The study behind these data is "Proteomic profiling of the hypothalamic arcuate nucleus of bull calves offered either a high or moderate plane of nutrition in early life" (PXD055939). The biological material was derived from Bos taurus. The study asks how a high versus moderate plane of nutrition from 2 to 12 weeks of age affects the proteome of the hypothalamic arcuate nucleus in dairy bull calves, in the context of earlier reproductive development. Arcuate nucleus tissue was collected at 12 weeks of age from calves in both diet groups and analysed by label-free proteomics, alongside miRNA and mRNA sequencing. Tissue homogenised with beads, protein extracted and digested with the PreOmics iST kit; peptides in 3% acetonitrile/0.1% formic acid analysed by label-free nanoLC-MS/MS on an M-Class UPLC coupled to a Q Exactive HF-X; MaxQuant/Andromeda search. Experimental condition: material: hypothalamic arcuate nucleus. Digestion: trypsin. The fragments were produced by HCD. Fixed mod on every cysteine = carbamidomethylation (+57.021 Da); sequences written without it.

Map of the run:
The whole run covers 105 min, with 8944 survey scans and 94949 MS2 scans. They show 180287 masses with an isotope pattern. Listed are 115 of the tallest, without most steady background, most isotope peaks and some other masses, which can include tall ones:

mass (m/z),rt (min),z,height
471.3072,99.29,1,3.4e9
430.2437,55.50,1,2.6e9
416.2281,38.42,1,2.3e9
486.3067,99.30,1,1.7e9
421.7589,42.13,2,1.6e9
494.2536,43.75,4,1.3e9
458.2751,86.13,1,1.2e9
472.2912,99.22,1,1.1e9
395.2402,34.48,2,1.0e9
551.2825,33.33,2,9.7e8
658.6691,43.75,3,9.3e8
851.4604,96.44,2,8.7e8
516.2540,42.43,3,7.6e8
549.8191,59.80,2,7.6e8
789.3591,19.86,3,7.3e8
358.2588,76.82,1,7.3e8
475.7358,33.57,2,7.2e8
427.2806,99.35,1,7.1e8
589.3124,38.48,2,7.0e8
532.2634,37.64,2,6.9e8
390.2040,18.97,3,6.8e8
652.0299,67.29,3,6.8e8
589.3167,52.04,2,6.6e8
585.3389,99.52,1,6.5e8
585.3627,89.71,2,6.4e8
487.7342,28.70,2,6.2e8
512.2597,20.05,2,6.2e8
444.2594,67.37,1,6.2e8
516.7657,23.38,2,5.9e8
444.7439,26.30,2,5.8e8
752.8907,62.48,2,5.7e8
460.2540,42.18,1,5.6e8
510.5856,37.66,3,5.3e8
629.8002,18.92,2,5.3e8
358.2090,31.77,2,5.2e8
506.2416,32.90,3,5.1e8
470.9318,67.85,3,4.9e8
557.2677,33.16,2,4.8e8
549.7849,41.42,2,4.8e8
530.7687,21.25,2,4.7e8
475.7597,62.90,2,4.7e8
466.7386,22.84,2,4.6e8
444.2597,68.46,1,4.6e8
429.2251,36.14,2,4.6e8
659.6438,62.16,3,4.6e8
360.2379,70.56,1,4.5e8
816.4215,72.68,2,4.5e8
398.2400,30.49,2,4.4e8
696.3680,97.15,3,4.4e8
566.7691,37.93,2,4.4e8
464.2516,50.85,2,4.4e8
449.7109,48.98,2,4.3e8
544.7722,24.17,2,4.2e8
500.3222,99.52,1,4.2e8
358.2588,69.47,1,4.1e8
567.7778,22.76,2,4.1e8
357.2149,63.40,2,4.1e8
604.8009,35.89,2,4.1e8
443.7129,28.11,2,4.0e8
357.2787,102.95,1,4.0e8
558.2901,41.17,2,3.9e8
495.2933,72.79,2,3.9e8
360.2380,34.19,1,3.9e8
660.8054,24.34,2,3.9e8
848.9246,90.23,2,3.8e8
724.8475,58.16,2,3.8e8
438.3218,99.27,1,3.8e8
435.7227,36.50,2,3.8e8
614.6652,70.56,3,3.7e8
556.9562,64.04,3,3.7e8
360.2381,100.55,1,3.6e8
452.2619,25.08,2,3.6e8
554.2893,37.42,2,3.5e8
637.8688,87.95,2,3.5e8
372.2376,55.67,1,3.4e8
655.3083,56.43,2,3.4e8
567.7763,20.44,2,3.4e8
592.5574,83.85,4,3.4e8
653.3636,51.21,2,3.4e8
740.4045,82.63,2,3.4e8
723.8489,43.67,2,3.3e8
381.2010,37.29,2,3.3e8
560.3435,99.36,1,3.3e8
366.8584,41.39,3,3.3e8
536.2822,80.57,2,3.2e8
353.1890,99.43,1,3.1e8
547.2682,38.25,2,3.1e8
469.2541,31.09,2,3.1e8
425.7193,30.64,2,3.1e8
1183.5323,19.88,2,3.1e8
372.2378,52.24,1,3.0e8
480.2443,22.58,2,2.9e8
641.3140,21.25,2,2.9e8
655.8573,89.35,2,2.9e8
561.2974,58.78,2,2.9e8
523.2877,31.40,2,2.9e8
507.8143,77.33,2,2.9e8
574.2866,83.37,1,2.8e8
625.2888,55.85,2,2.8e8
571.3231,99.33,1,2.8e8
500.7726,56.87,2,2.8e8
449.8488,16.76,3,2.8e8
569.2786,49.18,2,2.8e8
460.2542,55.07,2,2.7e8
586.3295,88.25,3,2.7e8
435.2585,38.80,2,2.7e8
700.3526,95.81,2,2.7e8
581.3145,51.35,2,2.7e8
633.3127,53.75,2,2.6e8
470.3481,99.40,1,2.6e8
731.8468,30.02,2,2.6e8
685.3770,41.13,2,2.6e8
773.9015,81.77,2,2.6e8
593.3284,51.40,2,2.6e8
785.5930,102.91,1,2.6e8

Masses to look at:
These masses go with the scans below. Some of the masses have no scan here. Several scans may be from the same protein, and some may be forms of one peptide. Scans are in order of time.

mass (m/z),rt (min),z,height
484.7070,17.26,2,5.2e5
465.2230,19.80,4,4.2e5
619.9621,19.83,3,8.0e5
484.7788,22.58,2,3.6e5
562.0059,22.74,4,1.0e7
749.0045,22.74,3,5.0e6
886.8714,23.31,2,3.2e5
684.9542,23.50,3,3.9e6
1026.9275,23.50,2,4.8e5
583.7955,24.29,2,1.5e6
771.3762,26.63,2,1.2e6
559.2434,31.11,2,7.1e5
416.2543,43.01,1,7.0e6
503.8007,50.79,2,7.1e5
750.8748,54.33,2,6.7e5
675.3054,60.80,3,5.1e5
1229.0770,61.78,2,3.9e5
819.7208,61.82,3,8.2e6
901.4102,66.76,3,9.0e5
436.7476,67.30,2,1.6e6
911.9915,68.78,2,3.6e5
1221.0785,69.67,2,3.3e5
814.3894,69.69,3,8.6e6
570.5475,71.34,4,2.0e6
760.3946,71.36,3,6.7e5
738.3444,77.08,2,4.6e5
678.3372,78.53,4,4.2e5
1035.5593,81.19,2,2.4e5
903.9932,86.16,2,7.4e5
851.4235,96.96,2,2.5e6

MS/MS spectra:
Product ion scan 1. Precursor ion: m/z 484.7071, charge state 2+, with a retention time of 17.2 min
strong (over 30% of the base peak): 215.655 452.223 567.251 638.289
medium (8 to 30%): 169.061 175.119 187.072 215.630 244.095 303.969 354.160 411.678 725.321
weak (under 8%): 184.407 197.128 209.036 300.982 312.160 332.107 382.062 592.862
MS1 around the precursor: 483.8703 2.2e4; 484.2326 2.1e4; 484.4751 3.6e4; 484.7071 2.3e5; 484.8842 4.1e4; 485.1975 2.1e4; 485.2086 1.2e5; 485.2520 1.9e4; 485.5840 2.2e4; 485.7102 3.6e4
Leading candidate: (ac)-SGGSADYNR
Probability correct: 0.99
From: Eukaryotic initiation factor 4A-II (EIF4A2, Q3SZ65)
Fragment annotation:
mz,ion
175.119,y1 +R
452.223,y3 +YN
567.251,y4 +D
638.289,y5 +A
725.321,y6 +S
187.072,b2 +(ac)-SG
244.095,b3 +G
354.160,y6-18^2+
169.061,b2-18

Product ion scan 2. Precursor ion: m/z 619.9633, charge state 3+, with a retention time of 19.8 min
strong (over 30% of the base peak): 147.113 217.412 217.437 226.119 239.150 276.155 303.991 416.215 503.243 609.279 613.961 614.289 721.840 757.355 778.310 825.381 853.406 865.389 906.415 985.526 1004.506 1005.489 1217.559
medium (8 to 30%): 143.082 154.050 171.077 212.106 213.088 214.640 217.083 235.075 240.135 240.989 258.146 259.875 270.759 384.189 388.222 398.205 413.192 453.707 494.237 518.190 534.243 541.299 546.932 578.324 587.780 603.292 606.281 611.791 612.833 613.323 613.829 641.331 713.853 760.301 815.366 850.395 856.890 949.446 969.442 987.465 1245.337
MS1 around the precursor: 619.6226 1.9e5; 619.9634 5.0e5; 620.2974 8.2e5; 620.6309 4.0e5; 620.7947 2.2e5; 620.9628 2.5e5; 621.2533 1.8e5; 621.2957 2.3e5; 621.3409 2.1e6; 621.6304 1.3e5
Leading candidate: KTDAPQPDVKEDEEEK
Probability correct: 0.99
From: Calnexin (CANX, A7Z066)
Fragment annotation:
mz,ion
147.113,y1 +K
276.155,y2 +E
534.243,y4 +EE
778.310,y6 +ED
906.415,y7 +K
453.707,y7^2+
1005.489,y8 +V
503.243,y8^2+
1217.559,y10 +PD
609.279,y10^2+
721.840,y12^2+ +PQ
757.355,y13^2+ +A
865.389,y15^2+ +TD
416.215,b4
641.331,b6 +PQ
853.406,b8 +PD
258.146,y2-18
760.301,y6-18
987.465,y8-18
494.237,y8-18^2+
856.890,y15-17^2+
398.205,b4-18
388.222,a4
613.961,precursor-18^3+
614.289,precursor-17^3+
213.088,int PD
217.083,int TD
226.119,int PQ

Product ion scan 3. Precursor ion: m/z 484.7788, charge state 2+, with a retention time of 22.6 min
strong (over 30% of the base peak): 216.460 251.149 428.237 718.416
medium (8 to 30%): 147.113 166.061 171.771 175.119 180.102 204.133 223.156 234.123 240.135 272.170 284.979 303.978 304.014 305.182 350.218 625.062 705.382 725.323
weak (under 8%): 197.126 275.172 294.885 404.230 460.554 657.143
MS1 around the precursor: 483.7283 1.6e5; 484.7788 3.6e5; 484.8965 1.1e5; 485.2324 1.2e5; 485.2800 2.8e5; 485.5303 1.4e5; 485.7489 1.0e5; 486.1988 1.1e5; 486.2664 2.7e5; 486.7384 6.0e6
Leading candidate: LHVNTVTGK
Probability correct: 0.99
From: Trans-golgi network protein 2 (F6RJ01)
Fragment annotation:
mz,ion
147.113,y1 +K
204.133,y2 +G
305.182,y3 +T
718.416,y7
428.237,y8^2+ +H
251.149,b2 +LH
350.218,b3 +V
223.156,a2

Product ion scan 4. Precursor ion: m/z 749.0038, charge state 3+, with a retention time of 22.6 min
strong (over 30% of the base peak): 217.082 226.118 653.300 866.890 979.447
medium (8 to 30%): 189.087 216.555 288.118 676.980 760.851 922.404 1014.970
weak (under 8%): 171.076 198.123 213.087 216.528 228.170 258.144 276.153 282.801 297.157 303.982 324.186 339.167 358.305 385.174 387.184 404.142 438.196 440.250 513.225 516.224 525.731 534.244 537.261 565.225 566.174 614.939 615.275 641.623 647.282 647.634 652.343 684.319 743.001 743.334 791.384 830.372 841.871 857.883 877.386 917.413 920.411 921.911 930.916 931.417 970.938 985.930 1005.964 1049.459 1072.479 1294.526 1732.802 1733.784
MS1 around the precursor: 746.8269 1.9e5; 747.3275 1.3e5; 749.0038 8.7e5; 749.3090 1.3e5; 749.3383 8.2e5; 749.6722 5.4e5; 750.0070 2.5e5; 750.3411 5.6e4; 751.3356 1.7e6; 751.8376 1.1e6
Leading candidate: TDAPQPDVKEDEEEKEEEK
Probability correct: 0.99
From: Calnexin (CANX, A7Z066)
Fragment annotation:
mz,ion
276.153,y2 +EK
534.244,y4 +EE
791.384,y6 +EK
920.411,y7 +E
1049.459,y8 +E
647.282,y10^2+ +ED
760.851,y12^2+ +VK
1732.802,y14 +PD
866.890,y14^2+
930.916,y15^2+ +Q
979.447,y16^2+ +P
653.300,y16^3+
1014.970,y17^2+ +A
676.980,y17^3+
1072.479,y18^2+ +D
217.082,b2 +TD
288.118,b3 +A
385.174,b4 +P
513.225,b5 +Q
258.144,y2-18
387.184,y3-18
516.224,y4-18
857.883,y14-18^2+
921.911,y15-18^2+
922.404,y15-17^2+
970.938,y16-17^2+
1005.964,y17-18^2+
189.087,a2
743.001,precursor-18^3+
743.334,precursor-17^3+
198.123,int PQ-28
213.087,int PD
226.118,int PQ
228.170,int VK
297.157,int APQ
438.196,int PQPD
440.250,int PDVK
684.319,int PDVKED
931.417,y15^2+ isotope

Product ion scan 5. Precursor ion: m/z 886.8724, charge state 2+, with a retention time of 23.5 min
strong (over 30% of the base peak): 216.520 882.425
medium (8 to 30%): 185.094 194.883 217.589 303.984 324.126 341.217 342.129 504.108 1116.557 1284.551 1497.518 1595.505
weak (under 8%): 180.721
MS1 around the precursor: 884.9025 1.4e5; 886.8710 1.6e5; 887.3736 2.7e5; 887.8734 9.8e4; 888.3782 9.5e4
Leading candidate: ETEEGDTEPEEDAPPK
Probability correct: 0.60
From: Trans-golgi network protein 2 (F6RJ01), if the peptide is right
Fragment annotation:
mz,ion
341.217,y3 +PPK
882.425,y8
1284.551,y12
342.129,b3-18

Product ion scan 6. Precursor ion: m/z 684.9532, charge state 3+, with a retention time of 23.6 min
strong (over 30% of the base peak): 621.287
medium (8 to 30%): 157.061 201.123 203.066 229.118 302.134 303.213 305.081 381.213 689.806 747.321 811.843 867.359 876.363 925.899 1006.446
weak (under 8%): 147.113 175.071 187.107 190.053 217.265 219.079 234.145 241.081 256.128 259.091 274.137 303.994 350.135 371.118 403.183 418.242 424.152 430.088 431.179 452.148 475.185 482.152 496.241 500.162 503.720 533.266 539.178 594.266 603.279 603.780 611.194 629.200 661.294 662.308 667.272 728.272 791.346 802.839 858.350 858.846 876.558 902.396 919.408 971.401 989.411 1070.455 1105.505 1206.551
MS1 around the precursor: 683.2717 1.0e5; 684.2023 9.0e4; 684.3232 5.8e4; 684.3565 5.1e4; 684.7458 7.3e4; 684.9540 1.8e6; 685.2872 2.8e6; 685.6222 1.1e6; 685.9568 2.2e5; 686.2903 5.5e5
Leading candidate: SDVEEDGDTVSQEEDDRK
Probability correct: 0.99
From: Calnexin (CANX, A7Z066)
Fragment annotation:
mz,ion
147.113,y1 +K
303.213,y2 +R
418.242,y3 +D
533.266,y4 +D
662.308,y5 +E
791.346,y6 +E
919.408,y7 +Q
1006.446,y8 +S
503.720,y8^2+
1105.505,y9 +V
1206.551,y10 +T
603.780,y10^2+
661.294,y11^2+ +D
689.806,y12^2+ +G
747.321,y13^2+ +D
811.843,y14^2+ +E
876.363,y15^2+ +E
925.899,y16^2+ +V
203.066,b2 +SD
302.134,b3 +V
431.179,b4 +E
902.396,y7-17
989.411,y8-17
802.839,y14-18^2+
867.359,y15-18^2+
175.071,a2
274.137,a3
403.183,a4
187.107,int VS
201.123,int TV
229.118,int VE
241.081,int EE-18
259.091,int EE

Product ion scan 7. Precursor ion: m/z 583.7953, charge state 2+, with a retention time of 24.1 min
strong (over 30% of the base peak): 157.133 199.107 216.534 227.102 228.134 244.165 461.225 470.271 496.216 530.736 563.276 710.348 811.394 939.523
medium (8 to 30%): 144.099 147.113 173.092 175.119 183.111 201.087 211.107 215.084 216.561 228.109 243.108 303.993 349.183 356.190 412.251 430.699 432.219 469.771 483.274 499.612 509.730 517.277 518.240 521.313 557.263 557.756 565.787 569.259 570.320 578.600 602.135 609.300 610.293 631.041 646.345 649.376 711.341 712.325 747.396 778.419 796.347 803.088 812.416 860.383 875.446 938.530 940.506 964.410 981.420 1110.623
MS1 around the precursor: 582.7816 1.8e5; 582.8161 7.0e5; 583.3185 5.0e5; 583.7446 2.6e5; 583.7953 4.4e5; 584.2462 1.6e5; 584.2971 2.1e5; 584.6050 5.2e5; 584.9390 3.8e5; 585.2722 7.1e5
Leading candidate: no confident match

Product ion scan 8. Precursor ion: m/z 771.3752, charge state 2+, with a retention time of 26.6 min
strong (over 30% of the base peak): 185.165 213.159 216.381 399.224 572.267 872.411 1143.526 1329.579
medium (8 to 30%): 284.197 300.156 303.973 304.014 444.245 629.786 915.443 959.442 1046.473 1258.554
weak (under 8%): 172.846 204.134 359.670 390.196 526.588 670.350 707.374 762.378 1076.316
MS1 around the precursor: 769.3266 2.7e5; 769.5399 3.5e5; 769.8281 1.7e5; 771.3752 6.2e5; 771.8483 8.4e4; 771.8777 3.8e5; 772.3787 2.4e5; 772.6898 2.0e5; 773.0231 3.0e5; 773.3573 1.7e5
Leading candidate: VLADPSSPQQEGEGK
Probability correct: 0.99
From: Trans-golgi network protein 2 (F6RJ01)
Fragment annotation:
mz,ion
204.134,y2 +GK
390.196,y4 +GE
872.411,y8
959.442,y9 +S
1046.473,y10 +S
1143.526,y11 +P
572.267,y11^2+
1258.554,y12 +D
629.786,y12^2+
1329.579,y13 +A
213.159,b2 +VL
284.197,b3 +A
399.224,b4 +D
185.165,a2
300.156,int LAD

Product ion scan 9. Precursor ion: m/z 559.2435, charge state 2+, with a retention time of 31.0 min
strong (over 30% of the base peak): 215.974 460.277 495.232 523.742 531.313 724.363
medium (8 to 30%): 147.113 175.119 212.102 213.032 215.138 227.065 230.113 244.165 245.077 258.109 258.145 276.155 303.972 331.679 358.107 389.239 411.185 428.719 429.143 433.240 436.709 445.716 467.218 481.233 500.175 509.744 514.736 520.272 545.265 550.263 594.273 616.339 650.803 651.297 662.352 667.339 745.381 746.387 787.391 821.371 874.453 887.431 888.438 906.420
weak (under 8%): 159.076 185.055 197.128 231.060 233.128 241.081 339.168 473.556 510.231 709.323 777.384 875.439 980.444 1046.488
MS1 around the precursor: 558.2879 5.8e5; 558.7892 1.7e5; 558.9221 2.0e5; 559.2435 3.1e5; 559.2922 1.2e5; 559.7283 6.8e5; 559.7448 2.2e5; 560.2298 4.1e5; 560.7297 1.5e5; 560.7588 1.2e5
Leading candidate: DDYGFSGTQK
Probability correct: 0.90
From: non-specific serine/threonine protein kinase (WNK1, E1BN63)
Fragment annotation:
mz,ion
147.113,y1 +K
433.240,y4 +GTQ
520.272,y5 +S
667.339,y6 +F
724.363,y7 +G
887.431,y8 +Y
231.060,b2 +DD
258.145,y2-17
888.438,y8 isotope

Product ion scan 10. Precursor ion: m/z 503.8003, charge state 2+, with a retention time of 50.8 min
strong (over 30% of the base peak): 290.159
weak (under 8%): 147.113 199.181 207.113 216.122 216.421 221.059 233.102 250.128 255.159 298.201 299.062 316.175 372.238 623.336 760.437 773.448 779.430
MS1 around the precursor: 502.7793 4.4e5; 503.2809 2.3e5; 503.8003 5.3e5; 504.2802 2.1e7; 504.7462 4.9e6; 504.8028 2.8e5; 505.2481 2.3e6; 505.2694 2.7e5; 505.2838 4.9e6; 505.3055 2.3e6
Leading candidate: LLQAAYLSK
Probability correct: 0.90
From: Plexin-A4 (PLXNA4, A0AAA9T2L8)
Fragment annotation:
mz,ion
147.113,y1 +K
773.448,b7
199.181,a2

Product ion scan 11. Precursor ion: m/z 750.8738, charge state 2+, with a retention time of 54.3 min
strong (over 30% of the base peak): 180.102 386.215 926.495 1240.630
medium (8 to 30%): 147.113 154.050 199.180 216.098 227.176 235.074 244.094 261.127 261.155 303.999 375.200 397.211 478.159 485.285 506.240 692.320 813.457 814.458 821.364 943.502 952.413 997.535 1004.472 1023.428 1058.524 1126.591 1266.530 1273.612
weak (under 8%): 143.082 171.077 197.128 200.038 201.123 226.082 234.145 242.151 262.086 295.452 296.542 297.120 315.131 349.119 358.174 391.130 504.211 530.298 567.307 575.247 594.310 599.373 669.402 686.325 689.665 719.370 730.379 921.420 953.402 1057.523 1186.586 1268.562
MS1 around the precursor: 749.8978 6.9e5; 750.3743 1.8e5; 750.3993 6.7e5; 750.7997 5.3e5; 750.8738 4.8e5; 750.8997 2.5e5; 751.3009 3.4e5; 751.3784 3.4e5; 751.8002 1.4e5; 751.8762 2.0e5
Leading candidate: LM(ox)NEAPVYAVYSK
Probability correct: 0.99
From: Signal transducing adaptor molecule 2 (STAM2, G3N315)
Fragment annotation:
mz,ion
147.113,y1 +K
234.145,y2 +S
397.211,y3 +Y
567.307,y5 +AV
730.379,y6 +Y
926.495,y8 +PV
997.535,y9 +A
1126.591,y10 +E
1240.630,y11 +N
261.127,b2 +LM(ox)
504.211,b4 +NE
575.247,b5 +A
197.128,b2-64
297.120,int NEA-18
315.131,int NEA
391.130,int M(ox)NE
530.298,int PVYAV
Further peaks fit a co-eluting peptide: LLSQDEGSALVPGGR/2 at m/z 749.90, with b2 227.176, y4 386.215, y5 485.285, y7 669.402, y9 813.457, y11 1057.523

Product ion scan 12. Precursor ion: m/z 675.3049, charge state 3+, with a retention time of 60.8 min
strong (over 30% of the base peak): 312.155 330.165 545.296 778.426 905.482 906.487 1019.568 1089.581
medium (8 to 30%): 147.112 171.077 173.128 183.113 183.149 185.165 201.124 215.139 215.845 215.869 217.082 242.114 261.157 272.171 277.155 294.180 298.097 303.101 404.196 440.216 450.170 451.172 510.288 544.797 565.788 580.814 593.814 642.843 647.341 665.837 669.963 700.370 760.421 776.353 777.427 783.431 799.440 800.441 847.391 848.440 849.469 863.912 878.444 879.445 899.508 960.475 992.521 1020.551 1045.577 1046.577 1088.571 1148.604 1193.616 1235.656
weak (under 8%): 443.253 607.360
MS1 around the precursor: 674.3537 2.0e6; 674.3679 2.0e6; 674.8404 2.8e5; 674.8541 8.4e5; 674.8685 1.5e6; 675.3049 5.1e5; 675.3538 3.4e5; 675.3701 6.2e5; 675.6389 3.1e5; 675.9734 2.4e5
Leading candidate: CHFDYDPTRDSLIPCK
Probability correct: 0.90
From: MAGUK p55 scaffold protein 2 (MPP2, A0AAA9U1Q0)
Fragment annotation:
mz,ion
147.112,y1 +K
404.196,y3 +PC
1089.581,y9
545.296,y9^2+
593.814,y10^2+ +P
863.912,y14^2+
298.097,b2 +CH
700.370,y6-17
Further peaks fit a co-eluting peptide: ISELGAGNGGVVFK/2 at m/z 674.37, with b2 201.124, y2 294.180, b3 330.165, b4 443.253, y8 777.427, y10 905.482

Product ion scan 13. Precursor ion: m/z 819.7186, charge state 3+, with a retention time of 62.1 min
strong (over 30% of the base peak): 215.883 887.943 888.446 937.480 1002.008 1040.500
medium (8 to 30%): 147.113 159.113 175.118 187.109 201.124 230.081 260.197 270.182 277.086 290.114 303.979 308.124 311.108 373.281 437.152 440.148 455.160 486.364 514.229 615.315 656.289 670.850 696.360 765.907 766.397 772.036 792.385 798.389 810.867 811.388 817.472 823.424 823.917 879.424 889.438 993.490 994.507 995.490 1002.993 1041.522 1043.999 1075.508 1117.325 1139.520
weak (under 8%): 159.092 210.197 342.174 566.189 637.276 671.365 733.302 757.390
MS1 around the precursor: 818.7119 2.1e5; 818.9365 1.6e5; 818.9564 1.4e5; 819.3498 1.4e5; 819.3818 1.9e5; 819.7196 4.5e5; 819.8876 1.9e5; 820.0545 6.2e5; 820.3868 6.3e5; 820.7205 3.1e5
Leading candidate: GSYM(ox)EVEDNRSQVETDDLILK
Probability correct: 0.99
From: Aquaporin-4 (AQP4, O77750)
Fragment annotation:
mz,ion
147.113,y1 +K
260.197,y2 +L
373.281,y3 +I
486.364,y4 +L
817.472,y7 +TDD
765.907,y13^2+
823.424,y14^2+ +D
887.943,y15^2+ +E
937.480,y16^2+ +V
1002.008,y17^2+ +E
1075.508,y18^2+ +M(ox)
308.124,b3 +GSY
455.160,b4 +M(ox)
757.390,y13-17^2+
879.424,y15-17^2+
993.490,y17-17^2+
290.114,b3-18
437.152,b4-18
566.189,b5-18
798.389,precursor-64^3+
440.148,int YM(ox)E
888.446,y15^2+ isotope

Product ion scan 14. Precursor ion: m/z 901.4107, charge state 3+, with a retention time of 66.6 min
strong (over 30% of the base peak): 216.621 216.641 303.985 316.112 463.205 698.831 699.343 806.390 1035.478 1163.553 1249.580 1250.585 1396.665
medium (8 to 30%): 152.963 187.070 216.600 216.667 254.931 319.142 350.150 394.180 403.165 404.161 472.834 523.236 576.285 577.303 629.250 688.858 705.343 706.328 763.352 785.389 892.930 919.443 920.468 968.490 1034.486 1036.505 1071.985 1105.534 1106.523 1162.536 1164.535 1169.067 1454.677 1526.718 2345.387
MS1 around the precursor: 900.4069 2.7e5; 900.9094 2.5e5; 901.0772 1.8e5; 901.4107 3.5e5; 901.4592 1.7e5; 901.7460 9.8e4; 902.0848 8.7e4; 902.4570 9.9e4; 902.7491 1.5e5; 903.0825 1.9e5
Leading candidate: ADEMLSEDVSVEPEGDQSLESLHGK isolated at M+1
Probability correct: 0.60
From: non-specific serine/threonine protein kinase (WNK1, E1BN63), if the peptide is right
Fragment annotation:
mz,ion
1396.665,y13
698.831,y13^2+
763.352,y14^2+ +E
187.070,b2 +AD
316.112,b3 +E
629.250,b6-18

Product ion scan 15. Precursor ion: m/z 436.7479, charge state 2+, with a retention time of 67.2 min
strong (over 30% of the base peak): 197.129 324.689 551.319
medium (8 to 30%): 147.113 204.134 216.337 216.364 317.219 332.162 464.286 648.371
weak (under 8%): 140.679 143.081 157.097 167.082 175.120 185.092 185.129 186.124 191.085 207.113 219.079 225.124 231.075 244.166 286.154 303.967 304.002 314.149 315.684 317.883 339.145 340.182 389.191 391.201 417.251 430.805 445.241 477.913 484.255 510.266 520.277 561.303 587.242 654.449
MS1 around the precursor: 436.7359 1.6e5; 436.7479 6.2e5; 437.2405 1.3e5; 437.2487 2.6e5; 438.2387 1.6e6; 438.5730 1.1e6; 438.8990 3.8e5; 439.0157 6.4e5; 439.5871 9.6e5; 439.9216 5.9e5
Leading candidate: (pyro)-QISPFLGK
Probability correct: 0.80
Other candidates: (pyro)-QIPSFLGK (0.20)
The order of two neighbouring residues is in doubt.
From: PDZ domain containing 9 (PDZD9, A0AAA9SYD2), if the peptide is right
Fragment annotation under the best match:
mz,ion
147.113,y1 +K
204.134,y2 +G
317.219,y3 +L
464.286,y4 +F
648.371,y6 +SP
324.689,y6^2+
225.124,b2 +(pyro)-QI
186.124,y2-18
315.684,y6-18^2+
207.113,b2-18
391.201,b4-18
197.129,a2
157.097,int SP-28
167.082,int SP-18
185.092,int SP
314.149,int SPF-18
332.162,int SPF
445.241,int ISPF

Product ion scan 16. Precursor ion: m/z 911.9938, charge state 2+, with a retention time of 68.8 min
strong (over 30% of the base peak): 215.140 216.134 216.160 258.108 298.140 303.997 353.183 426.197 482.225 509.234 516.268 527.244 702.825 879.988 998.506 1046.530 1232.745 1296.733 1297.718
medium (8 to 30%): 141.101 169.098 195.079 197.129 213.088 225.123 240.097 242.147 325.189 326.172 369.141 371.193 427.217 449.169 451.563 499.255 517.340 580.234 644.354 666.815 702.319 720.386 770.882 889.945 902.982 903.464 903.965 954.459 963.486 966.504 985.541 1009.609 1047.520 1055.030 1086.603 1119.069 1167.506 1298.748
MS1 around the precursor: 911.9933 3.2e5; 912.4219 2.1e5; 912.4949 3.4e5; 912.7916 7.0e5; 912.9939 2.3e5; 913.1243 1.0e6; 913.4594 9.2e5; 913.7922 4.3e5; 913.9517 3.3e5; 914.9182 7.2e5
Leading candidate: PAEQTPLTALHM(ox)GSLIK
Probability correct: 0.80
From: Aldehyde dehydrogenase 1A1 (ALDH1A1, P48644), if the peptide is right
Fragment annotation:
mz,ion
517.340,y5
985.541,y9
1086.603,y10 +T
1296.733,y12 +PL
169.098,b2 +PA
298.140,b3 +E
426.197,b4 +Q
527.244,b5 +T
509.234,b5-18
141.101,a2
499.255,a5
879.988,precursor-64^2+
902.982,precursor-18^2+
903.464,precursor-17^2+
903.965,precursor-17^2+ isotope

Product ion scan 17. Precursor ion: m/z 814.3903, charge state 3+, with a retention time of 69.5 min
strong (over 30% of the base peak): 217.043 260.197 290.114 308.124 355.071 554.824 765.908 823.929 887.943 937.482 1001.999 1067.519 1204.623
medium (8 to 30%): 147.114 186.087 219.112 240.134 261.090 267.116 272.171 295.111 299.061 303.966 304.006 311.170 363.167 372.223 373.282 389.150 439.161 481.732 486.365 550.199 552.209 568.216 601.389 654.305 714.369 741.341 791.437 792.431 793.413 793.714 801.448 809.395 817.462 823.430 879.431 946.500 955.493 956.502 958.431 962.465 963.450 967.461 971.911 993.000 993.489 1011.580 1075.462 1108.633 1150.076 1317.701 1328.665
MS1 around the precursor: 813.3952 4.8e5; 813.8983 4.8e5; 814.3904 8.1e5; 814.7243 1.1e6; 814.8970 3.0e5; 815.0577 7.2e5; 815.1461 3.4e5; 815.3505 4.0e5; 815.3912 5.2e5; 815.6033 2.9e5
Compared with scan 13, the neutral mass is about 15.98 Da lighter. Shared peaks include that scan's y3, y4, y7, y13^2+, y14^2+, y15^2+, y16^2+ and y17^2+. Moved by the same mass, divided by the ion's charge: that scan's y18^2+ to 1067.519.
Leading candidate: GSYMEVEDNRSQVETDDLILK
Probability correct: 0.99
From: Aquaporin-4 (AQP4, O77750)
Fragment annotation:
mz,ion
147.114,y1 +K
260.197,y2 +L
373.282,y3 +I
486.365,y4 +L
601.389,y5 +D
817.462,y7 +TD
946.500,y8 +E
765.908,y13^2+
823.430,y14^2+ +D
887.943,y15^2+ +E
937.482,y16^2+ +V
1001.999,y17^2+ +E
1067.519,y18^2+ +M
308.124,b3 +GSY
439.161,b4 +M
568.216,b5 +E
879.431,y15-17^2+
993.000,y17-18^2+
993.489,y17-17^2+
290.114,b3-18
550.199,b5-18
261.090,int ME
267.116,int YM-28
295.111,int YM
823.929,y14^2+ isotope

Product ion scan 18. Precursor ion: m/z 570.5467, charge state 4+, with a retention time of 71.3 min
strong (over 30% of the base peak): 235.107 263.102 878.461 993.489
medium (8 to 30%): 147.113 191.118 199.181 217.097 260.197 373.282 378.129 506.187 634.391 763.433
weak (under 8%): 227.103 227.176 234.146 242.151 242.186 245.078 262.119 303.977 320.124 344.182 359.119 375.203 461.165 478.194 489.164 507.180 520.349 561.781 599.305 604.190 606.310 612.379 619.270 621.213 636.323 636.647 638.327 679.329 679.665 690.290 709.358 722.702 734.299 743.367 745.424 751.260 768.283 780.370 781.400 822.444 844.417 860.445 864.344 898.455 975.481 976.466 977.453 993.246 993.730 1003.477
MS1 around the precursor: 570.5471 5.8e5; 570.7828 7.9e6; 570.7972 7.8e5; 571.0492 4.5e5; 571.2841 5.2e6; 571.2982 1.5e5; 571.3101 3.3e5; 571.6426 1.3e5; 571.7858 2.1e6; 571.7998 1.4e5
Leading candidate: ILQEPHFQSLLETHDSVASK
Probability correct: 0.90
From: MAGUK p55 scaffold protein 2 (MPP2, A0AAA9U1Q0)
Fragment annotation:
mz,ion
147.113,y1 +K
234.146,y2 +S
606.310,y6
743.367,y7 +H
844.417,y8 +T
781.400,y14^2+
898.455,y16^2+ +PH
599.305,y16^3+
722.702,y19^3+ +LQE
227.176,b2 +IL
199.181,a2
Further peaks fit a co-eluting peptide: FDDENFILK/2 at m/z 570.78, with y2 260.197, b2 263.102, y3 373.282, b3 378.129, y4 520.349, b5 621.213, y5 634.391, y6 763.433, b6 768.283, y7 878.461, y8 993.489

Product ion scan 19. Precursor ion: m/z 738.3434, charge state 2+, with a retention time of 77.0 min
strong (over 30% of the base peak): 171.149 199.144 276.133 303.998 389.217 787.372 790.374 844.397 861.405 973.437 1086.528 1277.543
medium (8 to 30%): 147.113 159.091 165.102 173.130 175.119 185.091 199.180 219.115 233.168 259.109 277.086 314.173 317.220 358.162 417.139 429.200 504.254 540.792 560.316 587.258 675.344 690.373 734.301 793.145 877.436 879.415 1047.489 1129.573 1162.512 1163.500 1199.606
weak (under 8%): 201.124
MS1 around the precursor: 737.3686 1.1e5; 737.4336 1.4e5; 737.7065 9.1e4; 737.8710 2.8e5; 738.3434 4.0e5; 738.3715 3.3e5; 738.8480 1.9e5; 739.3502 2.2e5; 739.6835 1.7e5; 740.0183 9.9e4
Leading candidate: VVDDWAN(deam)DGWGLK
Probability correct: 0.99
From: Calnexin (CANX, A7Z066)
Fragment annotation:
mz,ion
147.113,y1 +K
317.220,y3 +GL
560.316,y5 +GW
675.344,y6 +D
790.374,y7 +N(deam)
861.405,y8 +A
1047.489,y9 +W
1162.512,y10 +D
1277.543,y11 +D
199.144,b2 +VV
314.173,b3 +D
429.200,b4 +D
844.397,y8-17
171.149,a2
417.139,int DDW
159.091,immonium W

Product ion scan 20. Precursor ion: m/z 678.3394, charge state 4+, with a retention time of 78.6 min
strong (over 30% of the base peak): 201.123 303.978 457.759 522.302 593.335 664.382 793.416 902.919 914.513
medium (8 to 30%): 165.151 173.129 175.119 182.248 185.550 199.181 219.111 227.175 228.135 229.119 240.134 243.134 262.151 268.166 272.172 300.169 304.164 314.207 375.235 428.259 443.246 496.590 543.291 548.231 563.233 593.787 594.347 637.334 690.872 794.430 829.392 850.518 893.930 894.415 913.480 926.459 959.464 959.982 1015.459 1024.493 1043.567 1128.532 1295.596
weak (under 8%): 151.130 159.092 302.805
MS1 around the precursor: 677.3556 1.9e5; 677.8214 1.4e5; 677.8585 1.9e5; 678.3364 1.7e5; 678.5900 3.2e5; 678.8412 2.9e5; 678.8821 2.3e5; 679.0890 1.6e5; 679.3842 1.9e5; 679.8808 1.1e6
Leading candidate: EKPELSEPSHLNGPSSDLEAAFLSR
Probability correct: 0.90
From: non-specific serine/threonine protein kinase (WNK1, E1BN63)
Fragment annotation:
mz,ion
175.119,y1 +R
262.151,y2 +S
375.235,y3 +L
522.302,y4 +F
593.335,y5 +A
664.382,y6 +A
793.416,y7 +E
902.919,b17^2+
959.464,b18^2+ +L
240.134,b2-18
894.415,b17-17^2+
1015.459,b19-17^2+

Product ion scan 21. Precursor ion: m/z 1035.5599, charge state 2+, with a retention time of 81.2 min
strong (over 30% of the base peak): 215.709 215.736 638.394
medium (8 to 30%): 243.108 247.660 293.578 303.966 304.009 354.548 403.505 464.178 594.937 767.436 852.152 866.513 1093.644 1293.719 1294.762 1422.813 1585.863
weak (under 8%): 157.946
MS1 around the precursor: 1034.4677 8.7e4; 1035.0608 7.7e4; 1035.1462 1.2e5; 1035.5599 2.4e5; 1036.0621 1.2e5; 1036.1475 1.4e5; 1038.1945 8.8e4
Leading candidate: GNALQYETVQVVEPGPVLR isolated at M+1
Probability correct: 0.90
From: Plexin-A4 (PLXNA4, A0AAA9T2L8)
Fragment annotation:
mz,ion
638.394,y6
767.436,y7 +E
866.513,y8 +V
1093.644,y10 +QV
1422.813,y13 +ETV
1585.863,y14 +Y
243.108,b3 +GNA

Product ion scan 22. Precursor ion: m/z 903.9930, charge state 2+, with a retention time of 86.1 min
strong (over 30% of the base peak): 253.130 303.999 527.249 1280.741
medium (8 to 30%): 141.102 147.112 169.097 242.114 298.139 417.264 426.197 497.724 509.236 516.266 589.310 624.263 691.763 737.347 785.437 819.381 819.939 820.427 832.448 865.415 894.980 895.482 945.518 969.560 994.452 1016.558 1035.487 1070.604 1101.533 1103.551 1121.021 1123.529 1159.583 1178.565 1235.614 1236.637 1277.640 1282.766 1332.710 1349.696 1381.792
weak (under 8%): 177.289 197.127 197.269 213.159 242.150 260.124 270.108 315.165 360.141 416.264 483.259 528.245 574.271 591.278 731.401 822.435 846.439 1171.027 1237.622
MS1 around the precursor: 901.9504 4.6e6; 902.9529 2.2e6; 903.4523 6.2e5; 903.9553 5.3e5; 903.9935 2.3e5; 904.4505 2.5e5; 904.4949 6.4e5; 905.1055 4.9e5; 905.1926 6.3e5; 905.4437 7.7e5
Leading candidate: PAEQTPLTALHMGSLIK
Probability correct: 0.99
From: Aldehyde dehydrogenase 1A1 (ALDH1A1, P48644)
Fragment annotation:
mz,ion
147.112,y1 +K
785.437,y7
969.560,y9 +AL
1070.604,y10 +T
1280.741,y12 +PL
1381.792,y13 +T
819.939,y15^2+ +EQ
169.097,b2 +PA
298.139,b3 +E
426.197,b4 +Q
527.249,b5 +T
509.236,b5-18
820.427,b8-18
822.435,b16-17^2+
141.102,a2
894.980,precursor-18^2+
895.482,precursor-17^2+

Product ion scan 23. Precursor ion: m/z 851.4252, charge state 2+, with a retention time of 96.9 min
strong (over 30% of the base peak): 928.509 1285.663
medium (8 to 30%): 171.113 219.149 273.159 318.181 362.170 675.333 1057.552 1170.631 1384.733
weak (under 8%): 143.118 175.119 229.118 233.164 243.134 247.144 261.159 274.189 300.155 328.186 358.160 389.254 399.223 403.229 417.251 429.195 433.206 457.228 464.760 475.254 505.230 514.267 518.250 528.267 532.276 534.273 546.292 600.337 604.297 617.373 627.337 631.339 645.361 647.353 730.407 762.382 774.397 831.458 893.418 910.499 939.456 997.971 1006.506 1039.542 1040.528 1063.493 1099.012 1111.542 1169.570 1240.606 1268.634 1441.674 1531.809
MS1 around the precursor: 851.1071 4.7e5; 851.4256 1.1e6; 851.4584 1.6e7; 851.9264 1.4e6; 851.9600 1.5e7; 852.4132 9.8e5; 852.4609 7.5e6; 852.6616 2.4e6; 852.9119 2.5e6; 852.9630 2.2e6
Leading candidate: LFSNAYLMDLGGCIK
Probability correct: 0.90
From: Aldehyde dehydrogenase 1A1 (ALDH1A1, P48644)
Fragment annotation:
mz,ion
534.273,y5
647.353,y6 +L
762.382,y7 +D
893.418,y8 +M
1006.506,y9 +L
1169.570,y10 +Y
1240.606,y11 +A
1441.674,y13 +SN
261.159,b2 +LF
233.164,a2
Further peaks fit a co-eluting peptide: AVFVDLEPTVIDEVR/2 at m/z 851.46, with b2 171.113, y1 175.119, y2 274.189, b3 318.181, y3 403.229, b4 417.251, b5 532.276, y5 631.339, b6 645.361, y6 730.407, y7 831.458, y8 928.509, y9 1057.552, y10 1170.631, y11 1285.663, y12 1384.733, y13 1531.809

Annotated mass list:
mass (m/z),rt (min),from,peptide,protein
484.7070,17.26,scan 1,(ac)-SGGSADYNR,EIF4A2
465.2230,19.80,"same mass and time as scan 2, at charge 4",KTDAPQPDVKEDEEEK,CANX
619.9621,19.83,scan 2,KTDAPQPDVKEDEEEK,CANX
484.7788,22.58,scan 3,LHVNTVTGK,Trans-golgi network protein 2 (F6RJ01)
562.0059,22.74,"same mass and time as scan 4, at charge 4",TDAPQPDVKEDEEEKEEEK,CANX
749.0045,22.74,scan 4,TDAPQPDVKEDEEEKEEEK,CANX
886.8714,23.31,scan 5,ETEEGDTEPEEDAPPK (uncertain),"Trans-golgi network protein 2 (F6RJ01), if the peptide is right"
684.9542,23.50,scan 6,SDVEEDGDTVSQEEDDRK,CANX
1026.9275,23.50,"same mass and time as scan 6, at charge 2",SDVEEDGDTVSQEEDDRK,CANX
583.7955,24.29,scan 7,unknown,-
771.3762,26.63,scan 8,VLADPSSPQQEGEGK,Trans-golgi network protein 2 (F6RJ01)
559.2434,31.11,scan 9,DDYGFSGTQK,WNK1
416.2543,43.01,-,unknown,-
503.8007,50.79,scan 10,LLQAAYLSK,PLXNA4
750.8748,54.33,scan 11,LM(ox)NEAPVYAVYSK,STAM2
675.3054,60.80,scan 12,CHFDYDPTRDSLIPCK,MPP2
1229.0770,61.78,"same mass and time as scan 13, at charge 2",GSYM(ox)EVEDNRSQVETDDLILK,AQP4
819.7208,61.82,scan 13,GSYM(ox)EVEDNRSQVETDDLILK,AQP4
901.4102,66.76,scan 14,ADEMLSEDVSVEPEGDQSLESLHGK isolated at M+1 (uncertain),"WNK1, if the peptide is right"
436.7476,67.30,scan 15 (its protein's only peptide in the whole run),(pyro)-QISPFLGK (uncertain),"PDZD9, if the peptide is right (rests on one peptide)"
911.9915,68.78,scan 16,PAEQTPLTALHM(ox)GSLIK (uncertain),"ALDH1A1, if the peptide is right"
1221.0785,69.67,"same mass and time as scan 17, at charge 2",GSYMEVEDNRSQVETDDLILK,AQP4
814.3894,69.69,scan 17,GSYMEVEDNRSQVETDDLILK,AQP4
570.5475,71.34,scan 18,ILQEPHFQSLLETHDSVASK,MPP2
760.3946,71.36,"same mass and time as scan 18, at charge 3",ILQEPHFQSLLETHDSVASK,MPP2
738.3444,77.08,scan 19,VVDDWAN(deam)DGWGLK,CANX
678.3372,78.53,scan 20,EKPELSEPSHLNGPSSDLEAAFLSR,WNK1
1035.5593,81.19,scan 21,GNALQYETVQVVEPGPVLR isolated at M+1,PLXNA4
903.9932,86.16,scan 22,PAEQTPLTALHMGSLIK,ALDH1A1
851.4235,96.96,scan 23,LFSNAYLMDLGGCIK,ALDH1A1

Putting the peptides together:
- Scans 2, 4, 6 and 19: 4 peptides of Calnexin (CANX, A7Z066). These scans cover residues 447-459, 517-536 and 555-572 of its 593 residues.
- Scans 3 and 8: 2 peptides of Trans-golgi network protein 2 (F6RJ01). These scans cover residues 176-184 and 197-211 of its 345 residues. Scan 5 may belong here too.
- Scans 9 and 20: 2 peptides of non-specific serine/threonine protein kinase (WNK1, E1BN63). These scans cover residues 1225-1234 and 1995-2019 of its 2379 residues. Scan 14 may belong here too.
- Scans 10 and 21: 2 peptides of Plexin-A4 (PLXNA4, A0AAA9T2L8). These scans cover residues 308-316 and 464-482 of its 1893 residues.
- Scans 12 and 18: 2 peptides of MAGUK p55 scaffold protein 2 (MPP2, A0AAA9U1Q0). These scans cover residues 111-130 and 249-264 of its 569 residues.
- Scans 22 and 23: 2 peptides of Aldehyde dehydrogenase 1A1 (ALDH1A1, P48644). These scans cover residues 114-128 and 194-210 of its 501 residues. Scan 16 may belong here too.